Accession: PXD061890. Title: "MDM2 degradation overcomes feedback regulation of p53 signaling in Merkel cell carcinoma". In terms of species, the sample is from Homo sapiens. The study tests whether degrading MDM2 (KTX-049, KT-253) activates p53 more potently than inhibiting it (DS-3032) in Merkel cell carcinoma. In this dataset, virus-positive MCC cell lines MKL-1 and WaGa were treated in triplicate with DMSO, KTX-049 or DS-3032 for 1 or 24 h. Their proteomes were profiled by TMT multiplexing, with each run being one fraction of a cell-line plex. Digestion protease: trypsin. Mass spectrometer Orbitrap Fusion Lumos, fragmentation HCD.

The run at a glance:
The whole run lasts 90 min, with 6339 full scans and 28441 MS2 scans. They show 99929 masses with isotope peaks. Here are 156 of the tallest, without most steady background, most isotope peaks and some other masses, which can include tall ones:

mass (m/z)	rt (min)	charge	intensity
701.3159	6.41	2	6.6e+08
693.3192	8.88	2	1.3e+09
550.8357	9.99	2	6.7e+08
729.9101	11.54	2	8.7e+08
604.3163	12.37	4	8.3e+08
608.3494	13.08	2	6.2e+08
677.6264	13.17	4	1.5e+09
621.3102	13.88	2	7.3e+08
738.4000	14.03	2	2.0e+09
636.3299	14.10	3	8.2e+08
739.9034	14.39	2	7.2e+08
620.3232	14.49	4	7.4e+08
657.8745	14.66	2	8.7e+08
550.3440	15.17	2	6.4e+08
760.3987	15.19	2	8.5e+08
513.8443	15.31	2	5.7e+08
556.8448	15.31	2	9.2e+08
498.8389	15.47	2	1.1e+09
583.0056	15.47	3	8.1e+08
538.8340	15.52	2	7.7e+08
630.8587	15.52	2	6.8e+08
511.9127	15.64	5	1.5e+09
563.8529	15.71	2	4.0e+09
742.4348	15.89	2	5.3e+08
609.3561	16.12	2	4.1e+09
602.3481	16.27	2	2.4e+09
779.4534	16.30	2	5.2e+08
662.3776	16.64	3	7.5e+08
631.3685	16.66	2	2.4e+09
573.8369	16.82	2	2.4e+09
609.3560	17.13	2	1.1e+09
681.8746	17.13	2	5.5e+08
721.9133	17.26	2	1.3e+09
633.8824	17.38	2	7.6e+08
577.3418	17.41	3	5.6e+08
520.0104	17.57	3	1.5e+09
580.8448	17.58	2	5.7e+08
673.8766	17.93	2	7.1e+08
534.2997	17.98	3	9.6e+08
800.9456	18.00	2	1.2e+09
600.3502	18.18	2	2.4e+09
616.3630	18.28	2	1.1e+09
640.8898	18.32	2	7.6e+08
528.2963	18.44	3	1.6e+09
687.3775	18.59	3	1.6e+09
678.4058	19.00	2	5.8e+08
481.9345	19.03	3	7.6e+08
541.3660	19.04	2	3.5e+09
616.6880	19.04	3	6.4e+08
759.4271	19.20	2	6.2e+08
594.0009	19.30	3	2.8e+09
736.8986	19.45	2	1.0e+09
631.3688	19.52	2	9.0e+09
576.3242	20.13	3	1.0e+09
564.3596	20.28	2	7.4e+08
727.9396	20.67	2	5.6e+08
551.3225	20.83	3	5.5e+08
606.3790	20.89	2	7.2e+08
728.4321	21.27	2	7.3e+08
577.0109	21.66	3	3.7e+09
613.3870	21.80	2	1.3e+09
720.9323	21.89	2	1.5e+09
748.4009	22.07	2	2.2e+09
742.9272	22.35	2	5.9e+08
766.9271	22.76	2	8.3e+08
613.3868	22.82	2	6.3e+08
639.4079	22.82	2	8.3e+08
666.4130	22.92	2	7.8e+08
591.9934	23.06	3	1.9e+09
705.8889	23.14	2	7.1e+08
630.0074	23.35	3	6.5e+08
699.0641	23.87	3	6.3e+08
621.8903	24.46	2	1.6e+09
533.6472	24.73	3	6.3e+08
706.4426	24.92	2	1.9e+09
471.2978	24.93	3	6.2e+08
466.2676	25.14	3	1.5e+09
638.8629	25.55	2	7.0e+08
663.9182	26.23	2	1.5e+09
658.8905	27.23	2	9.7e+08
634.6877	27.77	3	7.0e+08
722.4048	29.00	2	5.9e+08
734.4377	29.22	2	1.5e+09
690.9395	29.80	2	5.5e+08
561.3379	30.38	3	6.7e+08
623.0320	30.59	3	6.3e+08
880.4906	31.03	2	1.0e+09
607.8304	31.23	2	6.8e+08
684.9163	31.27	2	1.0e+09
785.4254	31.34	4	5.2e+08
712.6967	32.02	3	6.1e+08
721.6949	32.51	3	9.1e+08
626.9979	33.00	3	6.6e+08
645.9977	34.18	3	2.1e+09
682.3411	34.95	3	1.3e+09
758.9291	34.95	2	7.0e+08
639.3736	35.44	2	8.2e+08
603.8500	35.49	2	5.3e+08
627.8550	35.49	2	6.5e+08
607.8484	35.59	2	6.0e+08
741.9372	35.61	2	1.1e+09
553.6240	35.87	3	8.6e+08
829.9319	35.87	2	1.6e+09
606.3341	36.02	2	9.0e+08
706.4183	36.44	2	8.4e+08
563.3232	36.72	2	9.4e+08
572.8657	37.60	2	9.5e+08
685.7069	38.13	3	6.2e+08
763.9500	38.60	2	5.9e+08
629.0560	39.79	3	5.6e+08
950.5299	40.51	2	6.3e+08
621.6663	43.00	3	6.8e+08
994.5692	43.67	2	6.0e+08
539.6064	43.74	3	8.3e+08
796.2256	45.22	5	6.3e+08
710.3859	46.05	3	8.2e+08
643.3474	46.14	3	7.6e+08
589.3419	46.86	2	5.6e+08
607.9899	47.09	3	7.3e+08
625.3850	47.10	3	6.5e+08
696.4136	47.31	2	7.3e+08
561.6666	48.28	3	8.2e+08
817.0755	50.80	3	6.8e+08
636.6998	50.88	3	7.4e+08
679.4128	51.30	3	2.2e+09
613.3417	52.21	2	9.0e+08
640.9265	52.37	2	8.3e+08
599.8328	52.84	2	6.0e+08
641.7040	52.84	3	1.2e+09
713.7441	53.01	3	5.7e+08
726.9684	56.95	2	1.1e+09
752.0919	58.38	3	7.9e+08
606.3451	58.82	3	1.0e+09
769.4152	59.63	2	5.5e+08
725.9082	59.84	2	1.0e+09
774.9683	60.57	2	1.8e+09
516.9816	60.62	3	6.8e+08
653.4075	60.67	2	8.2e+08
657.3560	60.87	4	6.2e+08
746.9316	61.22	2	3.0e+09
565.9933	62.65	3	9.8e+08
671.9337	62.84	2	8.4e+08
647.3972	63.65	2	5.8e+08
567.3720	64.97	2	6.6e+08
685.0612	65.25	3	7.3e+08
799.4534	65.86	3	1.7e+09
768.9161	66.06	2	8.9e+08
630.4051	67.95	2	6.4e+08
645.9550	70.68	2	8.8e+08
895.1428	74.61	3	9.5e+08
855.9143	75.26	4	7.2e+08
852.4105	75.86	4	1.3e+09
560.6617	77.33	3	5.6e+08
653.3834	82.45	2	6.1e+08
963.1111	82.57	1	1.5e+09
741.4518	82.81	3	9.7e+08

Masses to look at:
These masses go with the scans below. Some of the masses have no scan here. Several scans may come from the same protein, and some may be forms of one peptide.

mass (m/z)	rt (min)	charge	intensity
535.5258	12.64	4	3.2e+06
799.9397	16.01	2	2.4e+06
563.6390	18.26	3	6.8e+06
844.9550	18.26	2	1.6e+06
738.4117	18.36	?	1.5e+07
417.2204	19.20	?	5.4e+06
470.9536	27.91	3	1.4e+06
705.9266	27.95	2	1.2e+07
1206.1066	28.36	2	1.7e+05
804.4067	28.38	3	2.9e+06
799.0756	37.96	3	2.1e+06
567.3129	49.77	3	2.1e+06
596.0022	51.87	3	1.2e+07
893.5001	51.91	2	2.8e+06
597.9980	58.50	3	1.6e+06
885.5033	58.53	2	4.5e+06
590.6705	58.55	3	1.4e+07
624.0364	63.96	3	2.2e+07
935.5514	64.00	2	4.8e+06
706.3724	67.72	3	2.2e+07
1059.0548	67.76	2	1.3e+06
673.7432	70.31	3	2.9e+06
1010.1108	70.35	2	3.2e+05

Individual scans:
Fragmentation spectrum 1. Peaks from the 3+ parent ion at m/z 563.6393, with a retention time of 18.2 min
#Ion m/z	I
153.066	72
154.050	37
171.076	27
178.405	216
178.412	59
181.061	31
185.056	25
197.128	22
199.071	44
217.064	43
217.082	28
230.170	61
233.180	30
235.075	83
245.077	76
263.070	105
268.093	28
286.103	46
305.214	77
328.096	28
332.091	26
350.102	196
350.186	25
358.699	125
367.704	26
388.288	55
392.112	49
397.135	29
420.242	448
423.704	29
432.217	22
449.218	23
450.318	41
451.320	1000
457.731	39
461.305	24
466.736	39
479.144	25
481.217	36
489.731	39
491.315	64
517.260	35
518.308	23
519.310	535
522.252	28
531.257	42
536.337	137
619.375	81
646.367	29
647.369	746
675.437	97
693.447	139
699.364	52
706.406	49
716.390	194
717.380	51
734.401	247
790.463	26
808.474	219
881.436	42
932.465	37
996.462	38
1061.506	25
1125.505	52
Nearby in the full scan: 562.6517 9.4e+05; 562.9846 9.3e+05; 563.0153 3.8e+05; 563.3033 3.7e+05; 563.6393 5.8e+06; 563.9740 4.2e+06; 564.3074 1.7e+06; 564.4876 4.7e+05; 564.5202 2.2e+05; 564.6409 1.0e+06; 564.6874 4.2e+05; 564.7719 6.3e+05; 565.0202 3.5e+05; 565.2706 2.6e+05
Ranked matches:
1) [+304.2071]-DVQSM[+15.9949]DELK[+304.2071] 99%
From: Transcription elongation factor SPT6 (SUPT6H, Q7KZ85)
Marked peaks: y1 (451.320), y3 (693.447), y4 (808.474), b1 (420.242), b2 (519.310), b3 (647.369), b4 (734.401), b5 (881.436), b6 (996.462), b7 (1125.505), y3-H2O (675.437), y4-H2O (790.463), b4-H2O (716.390), b4-NH3 (717.380), b6-CH4SO (932.465), b7-CH4SO (1061.506), a2 (491.315), a3 (619.375), a4 (706.406), int(SM[+15.9949]-H2O) (217.064), int(DE-CO) (217.082), int(SM[+15.9949]) (235.075), int(DE) (245.077), int(M[+15.9949]D) (263.070), int(SM[+15.9949]D-H2O) (332.091), int(SM[+15.9949]D) (350.102), int(M[+15.9949]DE) (392.112), int(SM[+15.9949]DE) (479.144), whole tag (305.214)

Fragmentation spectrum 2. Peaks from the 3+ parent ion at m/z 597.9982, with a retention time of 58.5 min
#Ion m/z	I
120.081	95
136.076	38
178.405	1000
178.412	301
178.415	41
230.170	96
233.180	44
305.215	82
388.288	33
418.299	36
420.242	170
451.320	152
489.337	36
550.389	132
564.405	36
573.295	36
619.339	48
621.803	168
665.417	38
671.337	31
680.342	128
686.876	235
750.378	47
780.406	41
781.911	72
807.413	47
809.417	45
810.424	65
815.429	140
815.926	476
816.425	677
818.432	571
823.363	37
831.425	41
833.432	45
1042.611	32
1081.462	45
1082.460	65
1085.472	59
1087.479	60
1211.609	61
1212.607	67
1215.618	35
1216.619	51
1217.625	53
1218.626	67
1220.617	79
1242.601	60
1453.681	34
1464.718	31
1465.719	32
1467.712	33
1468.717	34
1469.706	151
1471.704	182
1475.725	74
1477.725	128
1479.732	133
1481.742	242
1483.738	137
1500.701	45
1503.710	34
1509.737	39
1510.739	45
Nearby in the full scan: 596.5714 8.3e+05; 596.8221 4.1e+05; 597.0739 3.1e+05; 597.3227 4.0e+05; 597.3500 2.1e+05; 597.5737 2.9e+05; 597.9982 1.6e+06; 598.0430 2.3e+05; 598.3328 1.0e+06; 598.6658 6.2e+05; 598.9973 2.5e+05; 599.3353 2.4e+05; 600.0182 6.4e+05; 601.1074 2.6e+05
Ranked matches:
1) [+304.2071]-DAQMLIEDVK[+304.2071] with a sodium ion in place of a proton (+21.982 Da) (unlocalised) 90%
From: Transcription elongation factor SPT6 (SUPT6H, Q7KZ85)
Marked peaks: y1 (451.320), y2 (550.389), y3 (665.417), y6 (1042.611), y9(2+) (686.876), b1 (420.242), b3 (619.339), b4 (750.378), b8 (1242.601), whole tag (305.215)

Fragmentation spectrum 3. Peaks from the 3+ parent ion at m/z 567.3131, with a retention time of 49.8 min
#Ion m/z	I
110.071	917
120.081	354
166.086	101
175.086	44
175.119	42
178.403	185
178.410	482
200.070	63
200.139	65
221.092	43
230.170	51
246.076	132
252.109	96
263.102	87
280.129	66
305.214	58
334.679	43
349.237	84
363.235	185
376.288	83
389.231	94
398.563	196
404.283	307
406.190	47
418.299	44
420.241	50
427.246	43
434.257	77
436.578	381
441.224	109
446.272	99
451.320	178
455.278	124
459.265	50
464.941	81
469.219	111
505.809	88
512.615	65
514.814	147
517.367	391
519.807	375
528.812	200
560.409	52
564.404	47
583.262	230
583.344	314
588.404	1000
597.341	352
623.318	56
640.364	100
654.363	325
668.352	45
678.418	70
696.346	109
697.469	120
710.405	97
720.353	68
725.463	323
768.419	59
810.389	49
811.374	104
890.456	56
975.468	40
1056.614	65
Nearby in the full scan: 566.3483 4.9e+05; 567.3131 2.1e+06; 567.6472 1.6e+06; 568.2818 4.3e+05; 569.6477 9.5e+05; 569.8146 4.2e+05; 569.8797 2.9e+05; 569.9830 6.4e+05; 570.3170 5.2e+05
Ranked matches:
1) [+304.2071]-VIAHPSFHNINF 99%
From: Transcription elongation factor SPT6 (SUPT6H, Q7KZ85)
Marked peaks: y1 (166.086), y2 (280.129), y8 (975.468), b1 (404.283), b2 (517.367), b3 (588.404), b4 (725.463), b4(2+) (363.235), b6(2+) (455.278), b7 (1056.614), b7(2+) (528.812), b8(2+) (597.341), b9(2+) (654.363), y2-NH3 (263.102), b6-H2O(2+) (446.272), b7-H2O(2+) (519.807), a1 (376.288), a3 (560.409), a4 (697.469), int(HN) (252.109), int(HPSF) (469.219), int(PSFHN) (583.262), int(PSFHNI) (696.346), imm H (110.071), imm F (120.081), whole tag (305.214)

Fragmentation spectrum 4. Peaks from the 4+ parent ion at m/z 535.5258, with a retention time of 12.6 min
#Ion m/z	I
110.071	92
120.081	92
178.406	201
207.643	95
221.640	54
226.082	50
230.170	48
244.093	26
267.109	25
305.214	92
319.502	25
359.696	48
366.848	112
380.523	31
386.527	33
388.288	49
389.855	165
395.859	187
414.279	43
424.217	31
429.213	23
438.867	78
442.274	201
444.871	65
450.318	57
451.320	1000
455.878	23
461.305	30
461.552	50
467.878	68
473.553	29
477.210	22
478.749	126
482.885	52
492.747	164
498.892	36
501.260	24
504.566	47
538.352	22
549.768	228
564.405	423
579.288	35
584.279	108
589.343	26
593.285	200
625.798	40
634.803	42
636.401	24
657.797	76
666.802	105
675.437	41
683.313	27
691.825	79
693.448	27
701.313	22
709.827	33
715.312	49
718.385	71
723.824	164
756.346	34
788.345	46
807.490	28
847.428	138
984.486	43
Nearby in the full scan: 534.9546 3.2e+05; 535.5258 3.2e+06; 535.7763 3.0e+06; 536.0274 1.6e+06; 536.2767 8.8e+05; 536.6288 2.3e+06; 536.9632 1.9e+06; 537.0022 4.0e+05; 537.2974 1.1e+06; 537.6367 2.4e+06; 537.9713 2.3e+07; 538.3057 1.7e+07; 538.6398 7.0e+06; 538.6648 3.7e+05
Ranked matches:
1) [+304.2071]-HFEEHNSM[+15.9949]NELK[+304.2071] 99%
From: Nucleolar and spindle-associated protein 1 (NUSAP1, Q9BXS6)
Marked peaks: y1 (451.320), y2 (564.405), y3 (693.448), y4 (807.490), b1 (442.274), b1(2+) (221.640), b2 (589.343), b3 (718.385), b3(2+) (359.696), b4 (847.428), b4(2+) (424.217), b5 (984.486), b5(2+) (492.747), b6(2+) (549.768), b6(3+) (366.848), b7(2+) (593.285), b7(3+) (395.859), b8(2+) (666.802), b8(3+) (444.871), b9(2+) (723.824), b9(3+) (482.885), b10(2+) (788.345), y3-H2O (675.437), b7-H2O(2+) (584.279), b8-H2O(2+) (657.797), b9-NH3(2+) (715.312), a1 (414.279), int(NE-H2O) (226.082), int(NE) (244.093), int(EH) (267.109), imm H (110.071), imm F (120.081), whole tag (305.214)

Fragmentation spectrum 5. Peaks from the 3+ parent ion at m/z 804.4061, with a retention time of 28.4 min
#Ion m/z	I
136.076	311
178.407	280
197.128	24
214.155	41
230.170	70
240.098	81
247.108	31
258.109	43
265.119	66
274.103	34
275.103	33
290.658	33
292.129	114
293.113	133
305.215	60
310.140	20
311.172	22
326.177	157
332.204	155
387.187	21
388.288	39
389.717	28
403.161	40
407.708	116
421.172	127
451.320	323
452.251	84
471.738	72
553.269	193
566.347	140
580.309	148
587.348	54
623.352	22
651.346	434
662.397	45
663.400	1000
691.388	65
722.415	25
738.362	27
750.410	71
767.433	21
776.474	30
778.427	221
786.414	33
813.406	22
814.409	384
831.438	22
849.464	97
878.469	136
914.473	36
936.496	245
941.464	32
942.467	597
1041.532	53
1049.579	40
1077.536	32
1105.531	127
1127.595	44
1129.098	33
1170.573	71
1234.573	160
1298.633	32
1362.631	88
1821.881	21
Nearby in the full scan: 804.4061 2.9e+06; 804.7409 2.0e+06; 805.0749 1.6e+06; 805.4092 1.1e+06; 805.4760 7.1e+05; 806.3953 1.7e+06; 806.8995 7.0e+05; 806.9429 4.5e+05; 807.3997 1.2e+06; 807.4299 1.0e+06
Ranked matches:
1) [+304.2071]-M[+15.9949]QAYQYEQISADPDK[+304.2071] 99%
From: Transcription elongation factor SPT6 (SUPT6H, Q7KZ85)
Marked peaks: y1 (451.320), y2 (566.347), y3 (663.400), y3(2+) (332.204), y4 (778.427), y4(2+) (389.717), y5 (849.464), y6 (936.496), y7 (1049.579), b1 (452.251), b2 (580.309), b3 (651.346), b4 (814.409), b5 (942.467), b6 (1105.531), b7 (1234.573), b8 (1362.631), b3-CH4SO (587.348), b4-CH4SO (750.410), b5-CH4SO (878.469), b6-CH4SO (1041.532), b7-CH4SO (1170.573), b8-CH4SO (1298.633), a3 (623.352), a4 (786.414), a5 (914.473), a6 (1077.536), int(EQ-H2O) (240.098), int(EQ) (258.109), int(YE-CO) (265.119), int(SAD) (274.103), int(YE-H2O) (275.103), int(YQ) (292.129), int(YE) (293.113), int(ISAD) (387.187), int(QYE-H2O) (403.161), int(QYE) (421.172), imm Y (136.076), whole tag (305.215)

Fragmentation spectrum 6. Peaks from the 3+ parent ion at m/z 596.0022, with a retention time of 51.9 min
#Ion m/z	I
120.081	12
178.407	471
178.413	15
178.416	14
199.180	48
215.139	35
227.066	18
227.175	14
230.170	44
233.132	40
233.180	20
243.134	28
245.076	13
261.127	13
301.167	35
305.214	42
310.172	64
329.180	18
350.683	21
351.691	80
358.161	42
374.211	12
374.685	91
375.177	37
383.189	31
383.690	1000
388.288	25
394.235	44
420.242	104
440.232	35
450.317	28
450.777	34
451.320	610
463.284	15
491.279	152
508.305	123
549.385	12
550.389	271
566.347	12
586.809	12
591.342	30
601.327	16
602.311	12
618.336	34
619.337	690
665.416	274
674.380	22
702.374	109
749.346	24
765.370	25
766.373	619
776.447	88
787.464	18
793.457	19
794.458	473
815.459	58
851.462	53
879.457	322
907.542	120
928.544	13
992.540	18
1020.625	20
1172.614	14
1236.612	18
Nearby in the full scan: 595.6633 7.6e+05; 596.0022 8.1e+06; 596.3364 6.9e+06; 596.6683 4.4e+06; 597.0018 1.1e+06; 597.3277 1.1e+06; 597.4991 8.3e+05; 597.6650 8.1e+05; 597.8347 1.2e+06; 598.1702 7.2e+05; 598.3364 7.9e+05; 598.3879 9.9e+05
Compared with scan 2, the neutral mass is about 5.99 Da lighter. Recurring here: scan 2's b1, b3, y1, y2 and y3. Moved by the same mass: that scan's b8 to 1236.612.
Ranked matches:
1) [+304.2071]-DAQM[+15.9949]LIEDVK[+304.2071] 99%
From: Transcription elongation factor SPT6 (SUPT6H, Q7KZ85)
Marked peaks: y1 (451.320), y2 (550.389), y3 (665.416), y4 (794.458), y5 (907.542), y6 (1020.625), b1 (420.242), b2 (491.279), b3 (619.337), b4 (766.373), b5 (879.457), b6 (992.540), b8 (1236.612), y4-H2O (776.447), b3-H2O (601.327), b3-NH3 (602.311), b4-CH4SO (702.374), b4-NH3 (749.346), b5-CH4SO (815.459), b6-CH4SO (928.544), b8-CH4SO (1172.614), a2 (463.284), a3 (591.342), a5 (851.462), int(LI-CO) (199.180), int(IE-CO) (215.139), int(ED-H2O) (227.066), int(LI) (227.175), int(M[+15.9949]L-CO) (233.132), int(IE) (243.134), int(ED) (245.076), int(M[+15.9949]L) (261.127), int(IED) (358.161), int(M[+15.9949]LI) (374.211), whole tag (305.214)

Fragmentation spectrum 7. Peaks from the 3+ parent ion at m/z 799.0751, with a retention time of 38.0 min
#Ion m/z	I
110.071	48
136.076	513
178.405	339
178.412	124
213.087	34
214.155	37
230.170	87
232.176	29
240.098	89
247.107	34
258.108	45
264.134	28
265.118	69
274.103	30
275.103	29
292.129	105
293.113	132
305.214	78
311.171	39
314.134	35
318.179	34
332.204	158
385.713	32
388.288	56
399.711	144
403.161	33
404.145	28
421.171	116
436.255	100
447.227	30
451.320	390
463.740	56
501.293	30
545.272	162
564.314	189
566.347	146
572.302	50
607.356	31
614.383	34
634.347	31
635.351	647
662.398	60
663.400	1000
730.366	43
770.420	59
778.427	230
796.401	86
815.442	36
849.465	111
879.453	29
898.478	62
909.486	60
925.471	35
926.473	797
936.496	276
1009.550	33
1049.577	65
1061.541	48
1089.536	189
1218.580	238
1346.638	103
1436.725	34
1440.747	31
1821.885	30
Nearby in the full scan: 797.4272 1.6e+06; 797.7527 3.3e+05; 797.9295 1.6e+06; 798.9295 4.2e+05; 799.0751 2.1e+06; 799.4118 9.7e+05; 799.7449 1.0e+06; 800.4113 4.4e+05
Relative to scan 5, this peptide measures about 15.99 Da lighter. Recurring here: that scan's y1, y2, y3, y3(2+), y4, y5, y6 and y7. Moved by the same mass: that scan's b1 to 436.255, b2 to 564.314, b3 to 635.351, b5 to 926.473, b6 to 1089.536.
Ranked matches:
1) [+304.2071]-MQAYQYEQISADPDK[+304.2071] 99%
From: Transcription elongation factor SPT6 (SUPT6H, Q7KZ85)
Marked peaks: y1 (451.320), y2 (566.347), y3 (663.400), y3(2+) (332.204), y4 (778.427), y5 (849.465), y6 (936.496), y7 (1049.577), b1 (436.255), b2 (564.314), b3 (635.351), b5 (926.473), b6 (1089.536), b7 (1218.580), b8 (1346.638), a3 (607.356), a5 (898.478), a6 (1061.541), int(DP) (213.087), int(EQ-H2O) (240.098), int(EQ) (258.108), int(YQ-CO) (264.134), int(YE-CO) (265.118), int(SAD) (274.103), int(YE-H2O) (275.103), int(YQ) (292.129), int(YE) (293.113), int(QYE-H2O) (403.161), int(QYE) (421.171), imm Y (136.076), whole tag (305.214)

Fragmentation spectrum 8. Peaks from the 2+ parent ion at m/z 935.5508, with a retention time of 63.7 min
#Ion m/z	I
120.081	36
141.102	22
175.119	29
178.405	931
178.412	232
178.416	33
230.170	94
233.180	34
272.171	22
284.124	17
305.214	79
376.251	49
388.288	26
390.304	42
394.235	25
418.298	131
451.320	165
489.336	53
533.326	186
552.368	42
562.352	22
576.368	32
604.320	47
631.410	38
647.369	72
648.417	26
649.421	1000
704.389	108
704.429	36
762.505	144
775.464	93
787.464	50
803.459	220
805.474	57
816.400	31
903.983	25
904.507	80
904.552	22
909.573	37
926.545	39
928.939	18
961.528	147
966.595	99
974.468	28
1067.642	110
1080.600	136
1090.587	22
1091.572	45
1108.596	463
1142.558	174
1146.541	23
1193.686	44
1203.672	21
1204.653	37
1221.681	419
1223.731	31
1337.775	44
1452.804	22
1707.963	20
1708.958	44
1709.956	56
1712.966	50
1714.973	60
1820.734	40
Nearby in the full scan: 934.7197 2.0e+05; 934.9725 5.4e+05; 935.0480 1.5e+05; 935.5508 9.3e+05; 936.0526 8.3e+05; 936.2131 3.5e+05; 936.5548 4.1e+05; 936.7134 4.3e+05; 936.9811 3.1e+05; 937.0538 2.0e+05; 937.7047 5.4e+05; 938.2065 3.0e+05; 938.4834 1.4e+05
Ranked matches:
1) [+304.2071]-LDNGVTGFIPTK[+304.2071] 99%
From: Transcription elongation factor SPT6 (SUPT6H, Q7KZ85)
Marked peaks: y1 (451.320), y2 (552.368), y3 (649.421), y4 (762.505), y5 (909.573), y6 (966.595), y7 (1067.642), y9 (1223.731), y10 (1337.775), y11 (1452.804), b1 (418.298), b2 (533.326), b3 (647.369), b4 (704.389), b5 (803.459), b6 (904.507), b7 (961.528), b8 (1108.596), b9 (1221.681), y3-H2O (631.410), b8-H2O (1090.587), b8-NH3 (1091.572), b9-H2O (1203.672), b9-NH3 (1204.653), a1 (390.304), a5 (775.464), a8 (1080.600), a9 (1193.686), precursor-H2O(2+) (926.545), imm F (120.081), whole tag (305.214)

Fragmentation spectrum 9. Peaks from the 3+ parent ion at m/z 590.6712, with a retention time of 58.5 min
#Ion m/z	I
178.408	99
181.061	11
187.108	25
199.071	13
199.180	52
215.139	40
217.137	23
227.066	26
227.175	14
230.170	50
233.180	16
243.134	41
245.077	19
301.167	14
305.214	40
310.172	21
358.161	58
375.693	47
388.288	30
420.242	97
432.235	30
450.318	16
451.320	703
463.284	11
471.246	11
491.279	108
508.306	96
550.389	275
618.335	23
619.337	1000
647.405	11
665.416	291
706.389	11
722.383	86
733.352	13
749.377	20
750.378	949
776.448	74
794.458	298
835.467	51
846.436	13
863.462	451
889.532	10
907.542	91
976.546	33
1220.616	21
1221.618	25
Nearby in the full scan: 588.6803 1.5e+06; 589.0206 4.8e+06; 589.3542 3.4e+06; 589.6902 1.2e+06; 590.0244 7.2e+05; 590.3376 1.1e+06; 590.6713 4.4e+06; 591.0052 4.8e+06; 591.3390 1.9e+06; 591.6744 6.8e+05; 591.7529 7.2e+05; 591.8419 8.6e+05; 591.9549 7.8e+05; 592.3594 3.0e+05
Against scan 6, this peptide measures about 15.99 Da lighter. Recurring here: that scan's b1, b2, b3, y1, y2, y3, y4 and y5. Moved by the same mass: that scan's b4 to 750.378, b5 to 863.462, b6 to 976.546, b8 to 1220.616.
Ranked matches:
1) [+304.2071]-DAQMLIEDVK[+304.2071] 99%
From: Transcription elongation factor SPT6 (SUPT6H, Q7KZ85)
Marked peaks: y1 (451.320), y2 (550.389), y3 (665.416), y4 (794.458), y5 (907.542), b1 (420.242), b2 (491.279), b3 (619.337), b4 (750.378), b5 (863.462), b6 (976.546), b8 (1220.616), y3-H2O (647.405), y4-H2O (776.448), y5-H2O (889.532), b4-NH3 (733.352), b5-NH3 (846.436), a2 (463.284), a4 (722.383), a5 (835.467), int(LI-CO) (199.180), int(IE-CO) (215.139), int(ED-H2O) (227.066), int(LI) (227.175), int(IE) (243.134), int(ED) (245.077), int(IED) (358.161), int(LIED) (471.246), whole tag (305.214), b8+i (1221.618)

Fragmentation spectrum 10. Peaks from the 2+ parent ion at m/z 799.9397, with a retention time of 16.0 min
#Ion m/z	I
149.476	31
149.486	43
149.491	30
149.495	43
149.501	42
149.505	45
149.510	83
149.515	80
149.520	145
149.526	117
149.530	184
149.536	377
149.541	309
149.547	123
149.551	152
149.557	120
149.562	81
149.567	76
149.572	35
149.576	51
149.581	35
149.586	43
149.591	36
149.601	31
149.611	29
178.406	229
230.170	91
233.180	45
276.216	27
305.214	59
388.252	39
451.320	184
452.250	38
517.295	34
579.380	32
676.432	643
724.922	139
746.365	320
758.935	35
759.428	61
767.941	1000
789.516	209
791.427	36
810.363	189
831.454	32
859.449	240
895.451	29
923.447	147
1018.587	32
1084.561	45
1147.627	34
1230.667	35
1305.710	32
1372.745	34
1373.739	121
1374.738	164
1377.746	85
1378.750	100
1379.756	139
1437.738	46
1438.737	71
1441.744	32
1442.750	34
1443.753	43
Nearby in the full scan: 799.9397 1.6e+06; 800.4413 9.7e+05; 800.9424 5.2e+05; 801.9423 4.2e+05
Ranked matches:
1) [+304.2071]-M[+15.9949]ENDLPQK[+304.2071] 99%
From: Lymphocyte function-associated antigen 3 (CD58, P19256)
Marked peaks: y1 (451.320), y2 (579.380), y3 (676.432), y4 (789.516), y6 (1018.587), y7 (1147.627), b1 (452.250), b4 (810.363), b5 (923.447), b2-CH4SO (517.295), b4-CH4SO (746.365), b5-CH4SO (859.449), b7-CH4SO (1084.561), a5 (895.451), precursor-CH4SO(2+) (767.941), precursor-NH3(2+) (791.427), whole tag (305.214)

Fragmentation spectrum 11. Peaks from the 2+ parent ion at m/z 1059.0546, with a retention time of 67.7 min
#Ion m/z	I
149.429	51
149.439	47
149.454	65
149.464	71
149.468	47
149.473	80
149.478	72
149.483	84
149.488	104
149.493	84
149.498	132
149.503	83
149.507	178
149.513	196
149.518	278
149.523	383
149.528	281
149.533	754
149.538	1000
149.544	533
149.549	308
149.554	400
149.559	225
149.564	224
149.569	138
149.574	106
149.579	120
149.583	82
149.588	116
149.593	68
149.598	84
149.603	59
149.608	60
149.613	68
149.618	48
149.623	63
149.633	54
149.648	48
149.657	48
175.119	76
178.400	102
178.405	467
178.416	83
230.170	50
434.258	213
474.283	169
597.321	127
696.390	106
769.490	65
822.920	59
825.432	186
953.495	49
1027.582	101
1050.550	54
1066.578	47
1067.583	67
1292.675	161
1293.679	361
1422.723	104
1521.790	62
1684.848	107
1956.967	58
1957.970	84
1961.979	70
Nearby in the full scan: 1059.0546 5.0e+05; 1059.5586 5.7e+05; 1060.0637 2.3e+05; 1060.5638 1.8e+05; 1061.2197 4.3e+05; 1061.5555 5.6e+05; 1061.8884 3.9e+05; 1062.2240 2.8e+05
Ranked matches:
1) [+304.2071]-EYVEPELHINDLWR 90%
From: Transcription elongation factor SPT6 (SUPT6H, Q7KZ85)
Marked peaks: y1 (175.119), y3 (474.283), y7 (953.495), y8 (1066.578), y10 (1292.675), b1 (434.258), b2 (597.321), b3 (696.390), b4 (825.432), precursor-NH3(2+) (1050.550)

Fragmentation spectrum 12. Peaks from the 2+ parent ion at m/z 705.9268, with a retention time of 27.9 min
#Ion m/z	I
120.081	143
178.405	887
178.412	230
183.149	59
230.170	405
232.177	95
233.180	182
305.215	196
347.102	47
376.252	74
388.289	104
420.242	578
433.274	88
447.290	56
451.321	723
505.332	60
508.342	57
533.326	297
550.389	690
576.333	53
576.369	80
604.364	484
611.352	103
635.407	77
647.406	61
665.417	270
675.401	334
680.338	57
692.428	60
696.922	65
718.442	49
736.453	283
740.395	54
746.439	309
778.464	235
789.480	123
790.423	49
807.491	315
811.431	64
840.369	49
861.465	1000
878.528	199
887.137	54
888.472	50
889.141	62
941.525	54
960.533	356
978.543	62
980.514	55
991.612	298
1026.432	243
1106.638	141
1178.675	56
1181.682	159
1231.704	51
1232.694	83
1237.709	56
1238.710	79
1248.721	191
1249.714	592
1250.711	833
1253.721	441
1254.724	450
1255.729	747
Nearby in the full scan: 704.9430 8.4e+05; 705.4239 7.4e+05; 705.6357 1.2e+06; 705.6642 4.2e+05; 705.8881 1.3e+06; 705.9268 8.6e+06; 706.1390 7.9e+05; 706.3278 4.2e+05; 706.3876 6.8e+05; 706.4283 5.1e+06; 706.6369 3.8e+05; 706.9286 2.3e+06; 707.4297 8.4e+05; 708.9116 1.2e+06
Ranked matches:
1) [+304.2071]-DLAAADVK[+304.2071] 99%
From: Synaptotagmin-like protein 2 (SYTL2, Q9HCH5)
Marked peaks: y1 (451.321), y2 (550.389), y3 (665.417), y4 (736.453), y5 (807.491), y6 (878.528), y7 (991.612), b1 (420.242), b2 (533.326), b3 (604.364), b4 (675.401), b5 (746.439), b6 (861.465), b7 (960.533), y3-H2O (647.406), y4-H2O (718.442), y5-H2O (789.480), a2 (505.332), a3 (576.369), precursor-H2O(2+) (696.922), whole tag (305.215)

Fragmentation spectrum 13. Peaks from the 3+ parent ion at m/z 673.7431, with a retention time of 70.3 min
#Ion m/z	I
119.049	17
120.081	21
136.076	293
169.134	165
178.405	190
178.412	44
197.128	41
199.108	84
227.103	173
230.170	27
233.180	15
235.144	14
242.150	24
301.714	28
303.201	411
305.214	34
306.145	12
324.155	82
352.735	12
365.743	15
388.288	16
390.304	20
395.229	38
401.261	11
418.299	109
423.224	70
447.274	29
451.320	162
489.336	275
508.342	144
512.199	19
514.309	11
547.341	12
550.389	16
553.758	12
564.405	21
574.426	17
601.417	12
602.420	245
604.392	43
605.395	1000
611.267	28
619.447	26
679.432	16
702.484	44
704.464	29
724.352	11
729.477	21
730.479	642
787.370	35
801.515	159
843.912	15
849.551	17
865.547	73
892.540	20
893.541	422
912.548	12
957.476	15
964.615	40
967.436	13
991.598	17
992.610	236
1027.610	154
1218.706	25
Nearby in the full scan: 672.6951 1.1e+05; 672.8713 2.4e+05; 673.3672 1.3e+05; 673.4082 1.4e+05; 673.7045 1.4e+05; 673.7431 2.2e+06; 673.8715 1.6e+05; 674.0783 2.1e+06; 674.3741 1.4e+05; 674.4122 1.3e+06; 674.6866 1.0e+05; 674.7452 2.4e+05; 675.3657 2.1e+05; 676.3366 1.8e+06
Ranked matches:
1) [+304.2071]-LALQYVPEPVPGK[+304.2071] 99%
From: Synaptotagmin-like protein 2 (SYTL2, Q9HCH5)
Marked peaks: y1 (451.320), y2 (508.342), y3 (605.395), y3(2+) (303.201), y4 (704.464), y4(2+) (352.735), y5 (801.515), y5(2+) (401.261), y7 (1027.610), y7(2+) (514.309), b1 (418.299), b2 (489.336), b3 (602.420), b4 (730.479), b5 (893.541), b6 (992.610), b8 (1218.706), y6-H2O (912.548), a1 (390.304), a3 (574.426), a4 (702.484), a5 (865.547), a6 (964.615), int(VP-CO) (169.134), int(VP) (197.128), int(PE-CO) (199.108), int(PE) (227.103), int(LQ) (242.150), int(PEP-H2O) (306.145), int(PEP) (324.155), int(VPEP) (423.224), imm Y (136.076), whole tag (305.214)

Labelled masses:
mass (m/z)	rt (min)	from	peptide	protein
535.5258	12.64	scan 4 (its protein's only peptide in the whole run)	[+304.2071]-HFEEHNSM[+15.9949]NELK[+304.2071]	NUSAP1 (rests on one peptide)
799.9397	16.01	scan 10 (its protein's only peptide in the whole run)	[+304.2071]-M[+15.9949]ENDLPQK[+304.2071]	CD58 (rests on one peptide)
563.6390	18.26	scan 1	[+304.2071]-DVQSM[+15.9949]DELK[+304.2071]	SUPT6H
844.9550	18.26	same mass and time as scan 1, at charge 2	[+304.2071]-DVQSM[+15.9949]DELK[+304.2071]	SUPT6H
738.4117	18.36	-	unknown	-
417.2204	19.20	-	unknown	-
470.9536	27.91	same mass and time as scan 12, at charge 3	[+304.2071]-DLAAADVK[+304.2071]	SYTL2
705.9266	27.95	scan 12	[+304.2071]-DLAAADVK[+304.2071]	SYTL2
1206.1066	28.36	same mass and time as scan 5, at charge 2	[+304.2071]-M[+15.9949]QAYQYEQISADPDK[+304.2071]	SUPT6H
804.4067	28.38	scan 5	[+304.2071]-M[+15.9949]QAYQYEQISADPDK[+304.2071]	SUPT6H
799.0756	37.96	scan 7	[+304.2071]-MQAYQYEQISADPDK[+304.2071]	SUPT6H
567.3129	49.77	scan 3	[+304.2071]-VIAHPSFHNINF	SUPT6H
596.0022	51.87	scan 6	[+304.2071]-DAQM[+15.9949]LIEDVK[+304.2071]	SUPT6H
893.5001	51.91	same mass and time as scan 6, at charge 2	[+304.2071]-DAQM[+15.9949]LIEDVK[+304.2071]	SUPT6H
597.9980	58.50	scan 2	[+304.2071]-DAQMLIEDVK[+304.2071] with a sodium ion in place of a proton (+21.982 Da) (unlocalised)	SUPT6H
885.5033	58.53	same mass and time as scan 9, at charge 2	[+304.2071]-DAQMLIEDVK[+304.2071]	SUPT6H
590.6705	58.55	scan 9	[+304.2071]-DAQMLIEDVK[+304.2071]	SUPT6H
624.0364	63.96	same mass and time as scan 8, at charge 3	[+304.2071]-LDNGVTGFIPTK[+304.2071]	SUPT6H
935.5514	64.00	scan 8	[+304.2071]-LDNGVTGFIPTK[+304.2071]	SUPT6H
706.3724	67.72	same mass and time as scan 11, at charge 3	[+304.2071]-EYVEPELHINDLWR	SUPT6H
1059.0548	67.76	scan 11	[+304.2071]-EYVEPELHINDLWR	SUPT6H
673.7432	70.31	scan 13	[+304.2071]-LALQYVPEPVPGK[+304.2071]	SYTL2
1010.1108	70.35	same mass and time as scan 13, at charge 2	[+304.2071]-LALQYVPEPVPGK[+304.2071]	SYTL2

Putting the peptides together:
- Scans 1, 2, 3, 5, 6, 7, 8, 9 and 11: 6 peptides of Transcription elongation factor SPT6 (SUPT6H, Q7KZ85). These scans cover residues 382-395, 420-434, 453-461, 856-865, 1232-1243 and 1329-1340 of its 1726 residues.
- Scans 12 and 13: 2 peptides of Synaptotagmin-like protein 2 (SYTL2, Q9HCH5). These scans cover residues 654-661 and 774-786 of its 934 residues.